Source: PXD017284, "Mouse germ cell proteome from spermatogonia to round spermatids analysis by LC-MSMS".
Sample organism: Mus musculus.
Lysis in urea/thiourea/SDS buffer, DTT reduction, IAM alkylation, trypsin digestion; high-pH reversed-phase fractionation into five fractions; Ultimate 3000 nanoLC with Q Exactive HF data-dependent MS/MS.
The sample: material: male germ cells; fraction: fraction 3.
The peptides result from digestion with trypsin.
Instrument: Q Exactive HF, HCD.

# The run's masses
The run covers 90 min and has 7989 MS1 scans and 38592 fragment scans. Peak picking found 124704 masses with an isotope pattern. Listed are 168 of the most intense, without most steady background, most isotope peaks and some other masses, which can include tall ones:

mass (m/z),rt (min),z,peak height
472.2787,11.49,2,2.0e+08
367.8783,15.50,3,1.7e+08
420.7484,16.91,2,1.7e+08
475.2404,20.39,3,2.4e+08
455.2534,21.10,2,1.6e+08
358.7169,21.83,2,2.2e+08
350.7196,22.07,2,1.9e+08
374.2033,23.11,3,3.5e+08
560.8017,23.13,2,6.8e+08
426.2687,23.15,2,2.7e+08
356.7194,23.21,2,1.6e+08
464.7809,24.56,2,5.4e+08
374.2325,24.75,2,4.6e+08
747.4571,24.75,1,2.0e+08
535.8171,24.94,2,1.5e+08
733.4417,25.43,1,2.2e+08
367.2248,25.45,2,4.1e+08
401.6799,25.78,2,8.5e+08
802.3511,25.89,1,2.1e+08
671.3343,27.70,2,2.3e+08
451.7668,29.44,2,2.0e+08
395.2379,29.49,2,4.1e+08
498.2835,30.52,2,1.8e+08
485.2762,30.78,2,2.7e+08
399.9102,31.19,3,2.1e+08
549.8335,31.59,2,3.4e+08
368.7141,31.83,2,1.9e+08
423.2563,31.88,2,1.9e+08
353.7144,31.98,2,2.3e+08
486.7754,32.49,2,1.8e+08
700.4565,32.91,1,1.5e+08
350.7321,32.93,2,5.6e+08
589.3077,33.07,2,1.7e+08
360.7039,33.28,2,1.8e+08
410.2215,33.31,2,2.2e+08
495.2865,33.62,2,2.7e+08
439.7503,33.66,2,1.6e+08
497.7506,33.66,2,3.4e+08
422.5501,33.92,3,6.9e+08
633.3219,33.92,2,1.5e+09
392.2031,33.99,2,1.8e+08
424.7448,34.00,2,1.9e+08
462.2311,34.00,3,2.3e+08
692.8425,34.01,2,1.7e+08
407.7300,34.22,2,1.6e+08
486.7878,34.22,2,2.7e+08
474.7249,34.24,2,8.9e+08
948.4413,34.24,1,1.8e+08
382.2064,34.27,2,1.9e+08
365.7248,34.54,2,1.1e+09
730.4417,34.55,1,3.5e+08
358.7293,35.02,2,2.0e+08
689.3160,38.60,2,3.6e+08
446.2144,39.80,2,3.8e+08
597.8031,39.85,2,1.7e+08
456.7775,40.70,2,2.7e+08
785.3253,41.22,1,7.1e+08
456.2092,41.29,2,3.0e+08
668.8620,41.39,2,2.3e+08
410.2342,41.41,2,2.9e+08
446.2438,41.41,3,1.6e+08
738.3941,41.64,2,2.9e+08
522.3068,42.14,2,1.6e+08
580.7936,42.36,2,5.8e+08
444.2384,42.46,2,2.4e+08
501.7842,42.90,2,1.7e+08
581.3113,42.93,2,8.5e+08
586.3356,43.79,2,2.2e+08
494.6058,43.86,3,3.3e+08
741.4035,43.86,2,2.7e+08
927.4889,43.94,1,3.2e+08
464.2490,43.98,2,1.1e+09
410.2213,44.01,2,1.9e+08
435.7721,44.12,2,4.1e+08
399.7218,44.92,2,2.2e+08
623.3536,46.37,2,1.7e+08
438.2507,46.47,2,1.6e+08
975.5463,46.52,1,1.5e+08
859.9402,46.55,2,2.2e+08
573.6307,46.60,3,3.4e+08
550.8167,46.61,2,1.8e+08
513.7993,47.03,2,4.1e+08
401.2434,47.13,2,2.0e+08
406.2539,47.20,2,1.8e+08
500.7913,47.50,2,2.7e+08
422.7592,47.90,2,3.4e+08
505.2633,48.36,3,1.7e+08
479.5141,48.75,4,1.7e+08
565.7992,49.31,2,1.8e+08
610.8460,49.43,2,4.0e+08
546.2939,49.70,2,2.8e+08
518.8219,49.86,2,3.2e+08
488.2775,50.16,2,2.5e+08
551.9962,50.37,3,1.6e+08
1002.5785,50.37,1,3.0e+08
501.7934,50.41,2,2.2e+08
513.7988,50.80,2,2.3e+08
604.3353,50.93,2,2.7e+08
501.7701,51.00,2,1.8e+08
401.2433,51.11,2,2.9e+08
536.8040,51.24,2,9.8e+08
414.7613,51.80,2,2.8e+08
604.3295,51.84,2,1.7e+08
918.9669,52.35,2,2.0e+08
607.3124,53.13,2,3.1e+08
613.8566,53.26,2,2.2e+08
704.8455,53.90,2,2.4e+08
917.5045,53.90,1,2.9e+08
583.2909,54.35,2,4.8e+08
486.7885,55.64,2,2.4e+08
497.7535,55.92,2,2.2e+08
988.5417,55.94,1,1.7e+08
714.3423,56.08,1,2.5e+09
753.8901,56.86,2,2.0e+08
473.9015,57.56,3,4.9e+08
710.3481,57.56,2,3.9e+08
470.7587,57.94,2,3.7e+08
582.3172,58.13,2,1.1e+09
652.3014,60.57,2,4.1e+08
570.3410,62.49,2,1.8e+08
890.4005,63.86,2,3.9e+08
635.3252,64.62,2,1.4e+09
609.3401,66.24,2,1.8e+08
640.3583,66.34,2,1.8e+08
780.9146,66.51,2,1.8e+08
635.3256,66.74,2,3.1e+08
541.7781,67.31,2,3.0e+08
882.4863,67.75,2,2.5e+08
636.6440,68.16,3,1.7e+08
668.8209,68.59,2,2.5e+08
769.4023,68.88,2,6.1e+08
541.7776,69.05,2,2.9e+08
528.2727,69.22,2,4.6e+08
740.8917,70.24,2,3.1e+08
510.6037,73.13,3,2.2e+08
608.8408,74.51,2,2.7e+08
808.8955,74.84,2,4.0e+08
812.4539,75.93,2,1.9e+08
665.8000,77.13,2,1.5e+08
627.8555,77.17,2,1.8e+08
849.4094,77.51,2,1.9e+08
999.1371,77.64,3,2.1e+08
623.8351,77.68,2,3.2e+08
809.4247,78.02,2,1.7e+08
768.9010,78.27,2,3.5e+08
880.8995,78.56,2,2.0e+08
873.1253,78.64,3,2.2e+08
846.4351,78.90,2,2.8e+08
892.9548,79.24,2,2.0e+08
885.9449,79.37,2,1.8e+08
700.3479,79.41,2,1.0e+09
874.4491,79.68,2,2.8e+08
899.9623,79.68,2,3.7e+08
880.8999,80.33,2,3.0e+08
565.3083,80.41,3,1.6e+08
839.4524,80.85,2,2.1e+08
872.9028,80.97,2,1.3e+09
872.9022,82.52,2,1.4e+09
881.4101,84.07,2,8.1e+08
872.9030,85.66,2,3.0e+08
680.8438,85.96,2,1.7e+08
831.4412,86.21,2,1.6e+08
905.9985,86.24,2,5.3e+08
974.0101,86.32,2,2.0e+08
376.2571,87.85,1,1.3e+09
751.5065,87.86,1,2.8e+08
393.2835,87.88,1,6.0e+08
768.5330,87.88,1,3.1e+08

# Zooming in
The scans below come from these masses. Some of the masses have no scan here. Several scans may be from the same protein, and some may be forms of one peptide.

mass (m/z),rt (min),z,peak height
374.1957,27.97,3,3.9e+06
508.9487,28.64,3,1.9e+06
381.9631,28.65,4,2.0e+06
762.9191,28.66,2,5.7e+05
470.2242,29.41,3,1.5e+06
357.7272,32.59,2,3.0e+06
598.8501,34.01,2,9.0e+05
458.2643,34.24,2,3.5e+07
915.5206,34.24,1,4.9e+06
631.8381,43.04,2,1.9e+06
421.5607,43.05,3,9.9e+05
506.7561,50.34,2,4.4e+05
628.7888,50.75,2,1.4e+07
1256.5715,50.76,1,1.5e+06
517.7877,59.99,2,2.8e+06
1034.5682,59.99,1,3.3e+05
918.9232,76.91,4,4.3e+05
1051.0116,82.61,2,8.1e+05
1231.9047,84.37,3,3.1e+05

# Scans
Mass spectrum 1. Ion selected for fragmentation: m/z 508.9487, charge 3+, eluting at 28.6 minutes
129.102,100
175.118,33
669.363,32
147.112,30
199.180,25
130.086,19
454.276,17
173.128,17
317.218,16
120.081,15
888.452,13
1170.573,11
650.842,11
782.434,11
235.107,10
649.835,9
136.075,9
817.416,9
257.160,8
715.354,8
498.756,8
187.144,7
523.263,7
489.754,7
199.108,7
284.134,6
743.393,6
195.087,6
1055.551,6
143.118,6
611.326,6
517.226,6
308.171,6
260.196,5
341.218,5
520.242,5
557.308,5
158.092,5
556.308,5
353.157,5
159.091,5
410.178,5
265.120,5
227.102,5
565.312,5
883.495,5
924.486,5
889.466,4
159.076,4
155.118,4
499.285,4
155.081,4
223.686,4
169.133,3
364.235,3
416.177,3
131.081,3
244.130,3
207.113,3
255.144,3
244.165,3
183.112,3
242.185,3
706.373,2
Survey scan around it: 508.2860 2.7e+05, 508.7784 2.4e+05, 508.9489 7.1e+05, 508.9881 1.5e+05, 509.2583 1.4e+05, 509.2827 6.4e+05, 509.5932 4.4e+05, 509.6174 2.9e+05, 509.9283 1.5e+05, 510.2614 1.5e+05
Peptide candidates:
#1 ILKDGDTLSQHGIK (confidence 99%)
What each peak is:
* 129.102 = y1-H2O
* 130.086 = y1-NH3
* 147.112 = y1
* 169.133 = b3-H2O 2+
* 199.180 = a2
* 242.185 = y2-H2O
* 260.196 = y2
* 308.171 = int HGI
* 317.218 = y3
* 353.157 = int SQH
* 410.178 = int SQHG
* 416.177 = int KDGD
* 454.276 = y4
* 565.312 = y5-NH3
* 649.835 = y12 2+
* 669.363 = y6
* 706.373 = y13 2+
* 743.393 = b7
* 883.495 = y8
* 1055.551 = y10
* 1170.573 = y11

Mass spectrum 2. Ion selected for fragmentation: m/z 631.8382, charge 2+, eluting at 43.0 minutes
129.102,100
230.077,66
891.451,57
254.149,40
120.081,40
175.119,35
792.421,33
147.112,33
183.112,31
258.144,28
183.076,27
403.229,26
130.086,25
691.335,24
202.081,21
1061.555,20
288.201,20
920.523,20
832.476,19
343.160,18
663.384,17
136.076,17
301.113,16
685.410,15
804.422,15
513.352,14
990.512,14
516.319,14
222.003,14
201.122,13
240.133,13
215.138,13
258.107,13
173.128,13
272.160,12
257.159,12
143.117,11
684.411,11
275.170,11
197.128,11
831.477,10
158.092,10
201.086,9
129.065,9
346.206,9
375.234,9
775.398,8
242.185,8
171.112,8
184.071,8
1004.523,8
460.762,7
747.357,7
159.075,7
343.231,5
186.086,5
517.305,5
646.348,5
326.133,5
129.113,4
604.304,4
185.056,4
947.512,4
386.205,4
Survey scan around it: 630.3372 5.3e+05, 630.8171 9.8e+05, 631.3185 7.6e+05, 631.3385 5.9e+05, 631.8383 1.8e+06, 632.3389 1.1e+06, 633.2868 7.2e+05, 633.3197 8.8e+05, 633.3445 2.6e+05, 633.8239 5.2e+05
Peptide candidates:
#1 NDLKEFIGAQK (confidence 99%)
What each peak is:
* 120.081 = F immonium
* 129.102 = y1-H2O
* 130.086 = y1-NH3
* 147.112 = y1
* 202.081 = a2
* 230.077 = b2
* 257.159 = y2-H2O
* 258.144 = y2-NH3
* 275.170 = y2
* 326.133 = b3-NH3
* 343.160 = b3
* 346.206 = y3
* 386.205 = y4-NH3
* 403.229 = y4
* 460.762 = y8 2+
* 516.319 = y5
* 517.305 = y9 2+
* 646.348 = y6-NH3
* 663.384 = y6
* 747.357 = b6
* 775.398 = y7-NH3
* 792.421 = y7
* 920.523 = y8

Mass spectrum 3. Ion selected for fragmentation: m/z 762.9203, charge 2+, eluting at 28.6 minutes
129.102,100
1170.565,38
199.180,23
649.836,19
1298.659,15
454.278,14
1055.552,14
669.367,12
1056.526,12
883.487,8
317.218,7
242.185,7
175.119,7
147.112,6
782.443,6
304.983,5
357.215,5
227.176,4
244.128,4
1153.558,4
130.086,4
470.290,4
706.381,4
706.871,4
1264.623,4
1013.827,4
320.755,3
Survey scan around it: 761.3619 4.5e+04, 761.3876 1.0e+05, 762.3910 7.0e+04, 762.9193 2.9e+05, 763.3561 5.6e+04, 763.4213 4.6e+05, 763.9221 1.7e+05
Same neutral mass as scan 1, at another charge and at about the same time. Recurring here: that scan's y3, y4, y6, y8, y10, y11, y12 2+ and y13 2+.
Peptide candidates:
#1 ILKDGDTLSQHGIK (confidence 99%)
What each peak is:
* 129.102 = y1-H2O
* 130.086 = y1-NH3
* 147.112 = y1
* 199.180 = a2
* 227.176 = b2
* 242.185 = y2-H2O
* 244.128 = int KD
* 317.218 = y3
* 454.278 = y4
* 470.290 = b4
* 649.836 = y12 2+
* 669.367 = y6
* 706.381 = y13 2+
* 782.443 = y7
* 883.487 = y8
* 1055.552 = y10
* 1153.558 = y11-NH3
* 1170.565 = y11
* 1298.659 = y12

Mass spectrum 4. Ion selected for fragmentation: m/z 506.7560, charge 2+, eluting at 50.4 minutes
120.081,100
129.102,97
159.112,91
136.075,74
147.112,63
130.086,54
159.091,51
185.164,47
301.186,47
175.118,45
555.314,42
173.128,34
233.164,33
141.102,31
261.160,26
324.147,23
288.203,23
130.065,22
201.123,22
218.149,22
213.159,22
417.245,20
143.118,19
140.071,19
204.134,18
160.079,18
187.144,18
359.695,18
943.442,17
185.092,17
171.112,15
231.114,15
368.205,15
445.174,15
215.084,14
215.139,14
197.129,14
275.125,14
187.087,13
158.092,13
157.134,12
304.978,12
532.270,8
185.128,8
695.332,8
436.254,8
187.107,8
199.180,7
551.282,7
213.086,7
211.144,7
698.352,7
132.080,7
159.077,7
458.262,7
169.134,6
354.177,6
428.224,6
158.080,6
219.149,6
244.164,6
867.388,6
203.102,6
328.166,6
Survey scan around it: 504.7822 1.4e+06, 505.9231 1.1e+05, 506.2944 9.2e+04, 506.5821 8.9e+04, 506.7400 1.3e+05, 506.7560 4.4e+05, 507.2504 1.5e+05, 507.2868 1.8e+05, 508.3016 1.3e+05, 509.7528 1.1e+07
Peptide candidates:
#1 SVQFDAFAK (confidence 99%)
What each peak is:
* 120.081 = F immonium
* 129.102 = y1-H2O
* 130.086 = y1-NH3
* 147.112 = y1
* 159.112 = a2
* 187.107 = b2
* 201.123 = y2-NH3
* 218.149 = y2
* 436.254 = y4
* 551.282 = y5
* 698.352 = y6

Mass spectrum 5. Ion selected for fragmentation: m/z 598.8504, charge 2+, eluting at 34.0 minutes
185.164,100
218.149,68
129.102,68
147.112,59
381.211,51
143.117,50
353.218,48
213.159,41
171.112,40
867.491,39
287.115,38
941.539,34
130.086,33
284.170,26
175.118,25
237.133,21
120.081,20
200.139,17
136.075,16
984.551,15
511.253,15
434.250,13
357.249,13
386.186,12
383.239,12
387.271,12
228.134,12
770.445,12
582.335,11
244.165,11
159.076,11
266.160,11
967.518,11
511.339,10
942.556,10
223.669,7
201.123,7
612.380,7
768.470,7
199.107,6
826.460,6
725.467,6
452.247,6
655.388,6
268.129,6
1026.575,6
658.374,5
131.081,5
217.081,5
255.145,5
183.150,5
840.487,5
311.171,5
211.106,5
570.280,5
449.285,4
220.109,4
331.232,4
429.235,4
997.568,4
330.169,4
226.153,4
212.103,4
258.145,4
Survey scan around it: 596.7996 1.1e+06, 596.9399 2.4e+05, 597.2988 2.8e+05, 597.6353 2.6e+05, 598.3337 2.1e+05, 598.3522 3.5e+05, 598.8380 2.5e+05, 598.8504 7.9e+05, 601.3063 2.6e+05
Peptide candidates:
#1 KAELIGSLTHK (confidence 75%)
What each peak is:
* 129.102 = y1-H2O
* 130.086 = y1-NH3
* 147.112 = y1
* 200.139 = b2
* 266.160 = y2-H2O
* 284.170 = y2
* 311.171 = b3-H2O
* 612.380 = b6
* 997.568 = y9

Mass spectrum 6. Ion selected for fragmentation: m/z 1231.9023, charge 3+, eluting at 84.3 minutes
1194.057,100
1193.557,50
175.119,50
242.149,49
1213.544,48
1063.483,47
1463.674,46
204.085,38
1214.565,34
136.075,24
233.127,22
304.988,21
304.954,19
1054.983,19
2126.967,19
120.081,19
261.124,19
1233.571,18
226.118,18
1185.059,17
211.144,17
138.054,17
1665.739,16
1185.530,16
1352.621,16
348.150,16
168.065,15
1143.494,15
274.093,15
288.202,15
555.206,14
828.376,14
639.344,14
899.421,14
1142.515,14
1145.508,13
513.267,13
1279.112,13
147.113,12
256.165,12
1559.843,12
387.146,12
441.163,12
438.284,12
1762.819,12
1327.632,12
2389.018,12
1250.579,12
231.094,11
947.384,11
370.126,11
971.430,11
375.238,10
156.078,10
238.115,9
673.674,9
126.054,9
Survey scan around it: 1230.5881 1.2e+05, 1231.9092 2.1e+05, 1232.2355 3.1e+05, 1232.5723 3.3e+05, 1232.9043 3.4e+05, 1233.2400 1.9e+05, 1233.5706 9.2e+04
Peptide candidates:
#1 AALQEEADYFGIPYPYSLSDHLANEMETYSLR (confidence 90%)
What each peak is:
* 120.081 = F immonium
* 136.075 = Y immonium
* 175.119 = y1
* 256.165 = b3
* 288.202 = y2
* 375.238 = y3
* 513.267 = b5
* 639.344 = y5
* 828.376 = b8
* 899.421 = y7
* 1054.983 = y18-NH3 2+
* 1063.483 = y18 2+
* 1142.515 = y9
* 1185.059 = y20-NH3 2+
* 1193.557 = y20 2+
* 1194.057 = y20 2+ iso1
* 1213.544 = y10
* 1463.674 = y12
* 1665.739 = y14

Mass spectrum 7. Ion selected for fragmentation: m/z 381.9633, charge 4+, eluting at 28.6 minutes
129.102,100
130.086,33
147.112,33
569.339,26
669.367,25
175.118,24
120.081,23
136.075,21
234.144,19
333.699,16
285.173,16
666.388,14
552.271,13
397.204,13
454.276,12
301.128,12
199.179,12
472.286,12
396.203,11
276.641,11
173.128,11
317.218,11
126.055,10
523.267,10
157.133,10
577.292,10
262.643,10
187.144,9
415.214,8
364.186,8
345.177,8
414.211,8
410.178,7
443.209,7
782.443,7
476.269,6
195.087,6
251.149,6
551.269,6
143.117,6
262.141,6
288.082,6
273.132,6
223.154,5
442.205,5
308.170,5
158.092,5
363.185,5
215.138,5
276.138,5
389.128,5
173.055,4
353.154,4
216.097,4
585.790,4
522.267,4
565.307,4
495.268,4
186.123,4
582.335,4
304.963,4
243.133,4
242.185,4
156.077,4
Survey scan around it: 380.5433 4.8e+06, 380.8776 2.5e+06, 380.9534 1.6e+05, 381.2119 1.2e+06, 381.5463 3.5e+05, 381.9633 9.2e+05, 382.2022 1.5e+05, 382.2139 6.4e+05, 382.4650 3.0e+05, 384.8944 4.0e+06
Same neutral mass as scan 1, in a different charge state and at about the same time. Recurring here: that scan's y1, y3, y4 and y6.
Peptide candidates:
#1 ILKDGDTLSQHGIK (confidence 99%)
What each peak is:
* 129.102 = y1-H2O
* 130.086 = y1-NH3
* 147.112 = y1
* 199.179 = a2
* 242.185 = y2-H2O
* 288.082 = int DGD
* 308.170 = int HGI
* 317.218 = y3
* 353.154 = int SQH
* 389.128 = int DGDT
* 410.178 = int SQHG
* 454.276 = y4
* 565.307 = y5-NH3
* 582.335 = y5
* 585.790 = y11 2+
* 669.367 = y6
* 782.443 = y7

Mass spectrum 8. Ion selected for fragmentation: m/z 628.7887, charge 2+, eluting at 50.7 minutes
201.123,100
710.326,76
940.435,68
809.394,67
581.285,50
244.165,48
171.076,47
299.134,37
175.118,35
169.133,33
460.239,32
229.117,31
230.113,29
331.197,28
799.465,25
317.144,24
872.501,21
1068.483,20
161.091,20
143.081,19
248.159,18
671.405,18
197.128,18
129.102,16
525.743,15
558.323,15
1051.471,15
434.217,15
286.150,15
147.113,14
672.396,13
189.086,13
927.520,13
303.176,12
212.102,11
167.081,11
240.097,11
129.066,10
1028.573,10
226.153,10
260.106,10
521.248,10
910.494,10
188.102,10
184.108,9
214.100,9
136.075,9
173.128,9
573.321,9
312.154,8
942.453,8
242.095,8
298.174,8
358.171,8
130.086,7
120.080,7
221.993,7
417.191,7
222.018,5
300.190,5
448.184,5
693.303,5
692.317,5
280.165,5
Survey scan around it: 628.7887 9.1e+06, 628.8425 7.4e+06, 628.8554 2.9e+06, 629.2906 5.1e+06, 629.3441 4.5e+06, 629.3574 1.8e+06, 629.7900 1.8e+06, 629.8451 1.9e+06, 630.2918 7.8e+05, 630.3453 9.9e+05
Peptide candidates:
#1 STQMVEFMQR (confidence 99%)
What each peak is:
* 120.080 = F immonium
* 161.091 = a2
* 171.076 = b2-H2O
* 175.118 = y1
* 189.086 = b2
* 212.102 = int TQ-H2O
* 230.113 = int TQ
* 260.106 = int QM
* 286.150 = y2-NH3
* 299.134 = b3-H2O
* 303.176 = y2
* 317.144 = b3
* 417.191 = y3-NH3
* 434.217 = y3
* 448.184 = b4
* 525.743 = y8-H2O 2+
* 581.285 = y4
* 692.317 = y5-H2O
* 693.303 = y5-NH3
* 710.326 = y5
* 809.394 = y6
* 940.435 = y7
* 1051.471 = y8-NH3
* 1068.483 = y8
Probable co-eluting peptide: DLTQQINLSPK (2+, m/z 628.84): y1 147.113, b2 229.117, y2 244.165, y3 331.197, y5 558.323, y6 671.405, y7 799.465, y8 927.520, y9 1028.573

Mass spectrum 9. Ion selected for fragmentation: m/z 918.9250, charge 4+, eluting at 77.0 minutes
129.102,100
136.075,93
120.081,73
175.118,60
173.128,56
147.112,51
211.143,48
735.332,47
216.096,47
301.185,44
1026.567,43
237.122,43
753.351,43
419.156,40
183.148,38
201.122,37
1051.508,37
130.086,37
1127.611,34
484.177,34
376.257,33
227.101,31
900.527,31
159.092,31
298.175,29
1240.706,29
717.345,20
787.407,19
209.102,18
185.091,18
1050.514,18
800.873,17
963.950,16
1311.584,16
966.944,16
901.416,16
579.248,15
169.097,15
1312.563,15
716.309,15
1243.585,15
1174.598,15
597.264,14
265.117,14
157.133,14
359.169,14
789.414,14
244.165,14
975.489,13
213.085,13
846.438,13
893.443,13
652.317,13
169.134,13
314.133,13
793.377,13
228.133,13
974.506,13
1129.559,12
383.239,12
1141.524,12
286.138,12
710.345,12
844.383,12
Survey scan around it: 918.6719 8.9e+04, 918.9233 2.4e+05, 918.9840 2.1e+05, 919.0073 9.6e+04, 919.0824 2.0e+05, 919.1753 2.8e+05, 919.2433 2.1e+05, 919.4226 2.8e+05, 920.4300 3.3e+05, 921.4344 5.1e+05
Peptide candidates:
#1 HAPTSASTPLSPESISSAASHYEDC(+57.02)LENTTFHVK isolated at M+1 (confidence 60%)
What each peak is:
* 120.081 = F immonium
* 129.102 = y1-H2O
* 130.086 = y1-NH3
* 136.075 = Y immonium
* 147.112 = y1
* 209.102 = b2
* 286.138 = int PTS
* 298.175 = int PLS
* 314.133 = int SPE
* 383.239 = y3
* 735.332 = b8-H2O
* 753.351 = b8
* 846.438 = y7
* 966.944 = y16-H2O 2+
* 975.489 = y8
* 1050.514 = b11
* 1129.559 = b12-H2O
* 1311.584 = y23 2+

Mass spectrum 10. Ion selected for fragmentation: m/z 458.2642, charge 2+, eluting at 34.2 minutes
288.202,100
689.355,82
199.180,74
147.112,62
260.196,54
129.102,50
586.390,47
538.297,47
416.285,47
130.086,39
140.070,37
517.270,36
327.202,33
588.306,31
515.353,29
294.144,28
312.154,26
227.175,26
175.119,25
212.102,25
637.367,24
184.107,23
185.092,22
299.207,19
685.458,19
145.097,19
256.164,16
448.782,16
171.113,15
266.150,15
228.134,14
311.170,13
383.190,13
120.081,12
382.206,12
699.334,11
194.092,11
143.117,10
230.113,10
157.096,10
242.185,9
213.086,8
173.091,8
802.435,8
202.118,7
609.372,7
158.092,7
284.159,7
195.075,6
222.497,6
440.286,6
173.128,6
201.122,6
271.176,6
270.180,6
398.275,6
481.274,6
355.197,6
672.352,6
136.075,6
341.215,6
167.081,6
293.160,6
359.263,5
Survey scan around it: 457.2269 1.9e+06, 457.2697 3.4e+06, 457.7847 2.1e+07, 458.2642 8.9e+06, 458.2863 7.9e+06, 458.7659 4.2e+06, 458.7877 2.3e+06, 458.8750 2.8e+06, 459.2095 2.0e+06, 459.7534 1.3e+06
Peptide candidates:
#1 LLTAGGDLR (confidence 99%)
What each peak is:
* 158.092 = y1-NH3
* 175.119 = y1
* 199.180 = a2
* 212.102 = int TAG-H2O
* 227.175 = b2
* 230.113 = int TAG
* 271.176 = y2-NH3
* 288.202 = y2
* 517.270 = y5
* 588.306 = y6
* 689.355 = y7
* 802.435 = y8

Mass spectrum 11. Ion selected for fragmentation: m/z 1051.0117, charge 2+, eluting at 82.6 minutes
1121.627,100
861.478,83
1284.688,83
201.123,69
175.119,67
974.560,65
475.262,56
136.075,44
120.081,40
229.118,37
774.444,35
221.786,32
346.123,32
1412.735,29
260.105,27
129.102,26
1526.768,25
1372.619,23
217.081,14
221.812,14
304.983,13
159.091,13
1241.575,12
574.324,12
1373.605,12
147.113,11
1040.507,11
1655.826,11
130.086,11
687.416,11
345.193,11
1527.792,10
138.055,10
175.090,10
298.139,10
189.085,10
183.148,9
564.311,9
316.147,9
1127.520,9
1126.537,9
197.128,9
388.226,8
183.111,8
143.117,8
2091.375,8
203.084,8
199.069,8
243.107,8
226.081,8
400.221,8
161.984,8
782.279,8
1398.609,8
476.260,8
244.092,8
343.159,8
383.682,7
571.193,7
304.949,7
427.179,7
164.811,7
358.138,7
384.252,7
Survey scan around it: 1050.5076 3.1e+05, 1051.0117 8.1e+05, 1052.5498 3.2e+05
Peptide candidates: none found

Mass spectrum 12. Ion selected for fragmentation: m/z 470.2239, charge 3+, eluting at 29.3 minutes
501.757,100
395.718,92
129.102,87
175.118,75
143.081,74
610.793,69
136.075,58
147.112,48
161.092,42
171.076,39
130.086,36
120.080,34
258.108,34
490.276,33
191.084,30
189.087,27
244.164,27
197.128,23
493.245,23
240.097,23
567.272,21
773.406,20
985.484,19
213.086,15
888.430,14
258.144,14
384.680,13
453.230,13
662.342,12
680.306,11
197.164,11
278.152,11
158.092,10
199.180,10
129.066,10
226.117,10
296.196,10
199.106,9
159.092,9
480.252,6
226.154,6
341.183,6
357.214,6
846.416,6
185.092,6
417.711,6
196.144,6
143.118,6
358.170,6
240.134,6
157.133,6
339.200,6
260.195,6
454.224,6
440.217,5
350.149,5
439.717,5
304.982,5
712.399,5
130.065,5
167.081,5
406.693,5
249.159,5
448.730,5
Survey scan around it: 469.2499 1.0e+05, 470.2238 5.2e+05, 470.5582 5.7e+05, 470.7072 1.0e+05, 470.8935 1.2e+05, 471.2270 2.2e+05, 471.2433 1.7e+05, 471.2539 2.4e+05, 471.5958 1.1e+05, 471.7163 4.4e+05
Peptide candidates:
#1 STSMPDSGRPAFR (confidence 99%)
What each peak is:
* 120.080 = F immonium
* 158.092 = y1-NH3
* 161.092 = a2
* 171.076 = b2-H2O
* 175.118 = y1
* 185.092 = int PD-CO
* 189.087 = b2
* 213.086 = int PD
* 258.108 = b3-H2O
* 395.718 = y7 2+
* 453.230 = y8 2+
* 490.276 = y4
* 493.245 = y9-NH3 2+
* 501.757 = y9 2+
* 567.272 = y10 2+
* 610.793 = y11 2+
* 773.406 = y7-NH3
* 888.430 = y8-NH3
* 985.484 = y9-NH3

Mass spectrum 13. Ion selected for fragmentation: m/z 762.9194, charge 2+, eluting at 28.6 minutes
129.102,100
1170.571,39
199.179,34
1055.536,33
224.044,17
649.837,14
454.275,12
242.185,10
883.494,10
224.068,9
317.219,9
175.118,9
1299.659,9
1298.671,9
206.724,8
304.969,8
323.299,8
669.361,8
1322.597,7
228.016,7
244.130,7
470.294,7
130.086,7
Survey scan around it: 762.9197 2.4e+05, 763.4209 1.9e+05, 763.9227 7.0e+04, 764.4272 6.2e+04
The same neutral mass as scan 1, in a different charge state and at about the same time. The peaks in common include that scan's y3, y4, y6, y8, y10, y11 and y12 2+.
Peptide candidates:
#1 ILKDGDTLSQHGIK (confidence 99%)
What each peak is:
* 129.102 = y1-H2O
* 130.086 = y1-NH3
* 199.179 = a2
* 242.185 = y2-H2O
* 317.219 = y3
* 454.275 = y4
* 470.294 = b4
* 649.837 = y12 2+
* 669.361 = y6
* 883.494 = y8
* 1055.536 = y10
* 1170.571 = y11
* 1298.671 = y12

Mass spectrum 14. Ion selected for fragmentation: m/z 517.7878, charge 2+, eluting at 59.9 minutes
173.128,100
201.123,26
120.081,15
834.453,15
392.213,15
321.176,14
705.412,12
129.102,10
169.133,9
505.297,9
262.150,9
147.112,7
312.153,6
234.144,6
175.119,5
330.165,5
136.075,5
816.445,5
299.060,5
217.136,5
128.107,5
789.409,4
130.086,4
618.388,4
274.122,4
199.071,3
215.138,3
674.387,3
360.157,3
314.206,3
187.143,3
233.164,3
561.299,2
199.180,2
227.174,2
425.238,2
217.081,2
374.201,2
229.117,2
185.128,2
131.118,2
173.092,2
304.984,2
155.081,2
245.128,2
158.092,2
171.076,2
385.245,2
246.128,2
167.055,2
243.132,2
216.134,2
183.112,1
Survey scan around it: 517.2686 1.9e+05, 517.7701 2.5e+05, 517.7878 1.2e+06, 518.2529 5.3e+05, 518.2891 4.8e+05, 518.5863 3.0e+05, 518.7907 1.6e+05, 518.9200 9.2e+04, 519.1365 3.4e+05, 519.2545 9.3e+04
Peptide candidates:
#1 SLESLLASSK (confidence 99%)
What each peak is:
* 129.102 = y1-H2O
* 130.086 = y1-NH3
* 147.112 = y1
* 173.128 = a2
* 183.112 = b2-H2O
* 185.128 = int LA
* 199.071 = int ES-H2O
* 199.180 = int LL-CO
* 201.123 = b2
* 215.138 = int LE-CO
* 216.134 = y2-H2O
* 217.081 = int ES
* 227.174 = int LL
* 234.144 = y2
* 243.132 = int LE
* 312.153 = b3-H2O
* 314.206 = int SLL
* 321.176 = y3
* 330.165 = b3
* 374.201 = y4-H2O
* 385.245 = int SLLA
* 392.213 = y4
* 505.297 = y5
* 705.412 = y7
* 816.445 = y8-H2O
* 834.453 = y8

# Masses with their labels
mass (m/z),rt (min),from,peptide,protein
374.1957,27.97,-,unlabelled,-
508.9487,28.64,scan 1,ILKDGDTLSQHGIK,Ubqln4
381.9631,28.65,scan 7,ILKDGDTLSQHGIK,Ubqln4
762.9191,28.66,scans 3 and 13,ILKDGDTLSQHGIK,Ubqln4
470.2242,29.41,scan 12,STSMPDSGRPAFR,Cdk16
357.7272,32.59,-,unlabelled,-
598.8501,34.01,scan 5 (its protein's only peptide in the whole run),KAELIGSLTHK (uncertain),"Shroom3, if the peptide is right (rests on one peptide)"
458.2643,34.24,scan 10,LLTAGGDLR,Tex14
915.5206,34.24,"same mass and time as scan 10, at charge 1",LLTAGGDLR,Tex14
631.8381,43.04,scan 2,NDLKEFIGAQK,Tex14
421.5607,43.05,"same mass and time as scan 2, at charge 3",NDLKEFIGAQK,Tex14
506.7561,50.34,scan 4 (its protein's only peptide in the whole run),SVQFDAFAK,Lrig1 (rests on one peptide)
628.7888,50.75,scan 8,STQMVEFMQR,Tex14
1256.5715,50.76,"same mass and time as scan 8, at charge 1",STQMVEFMQR,Tex14
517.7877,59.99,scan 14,SLESLLASSK,Tex14
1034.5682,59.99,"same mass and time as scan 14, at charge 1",SLESLLASSK,Tex14
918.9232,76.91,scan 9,HAPTSASTPLSPESISSAASHYEDC(+57.02)LENTTFHVK isolated at M+1 (uncertain),"Tex14, if the peptide is right"
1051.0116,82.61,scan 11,unlabelled,-
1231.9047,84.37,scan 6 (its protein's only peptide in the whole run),AALQEEADYFGIPYPYSLSDHLANEMETYSLR,Kctd18 (rests on one peptide)

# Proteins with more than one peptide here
- Scans 2, 8, 10 and 14: 4 peptides of Inactive serine/threonine-protein kinase TEX14 (Tex14, Q7M6U3). These scans cover residues 108-116, 137-146, 506-516 and 1221-1230 of its 1450 residues. Scan 9 may belong here too.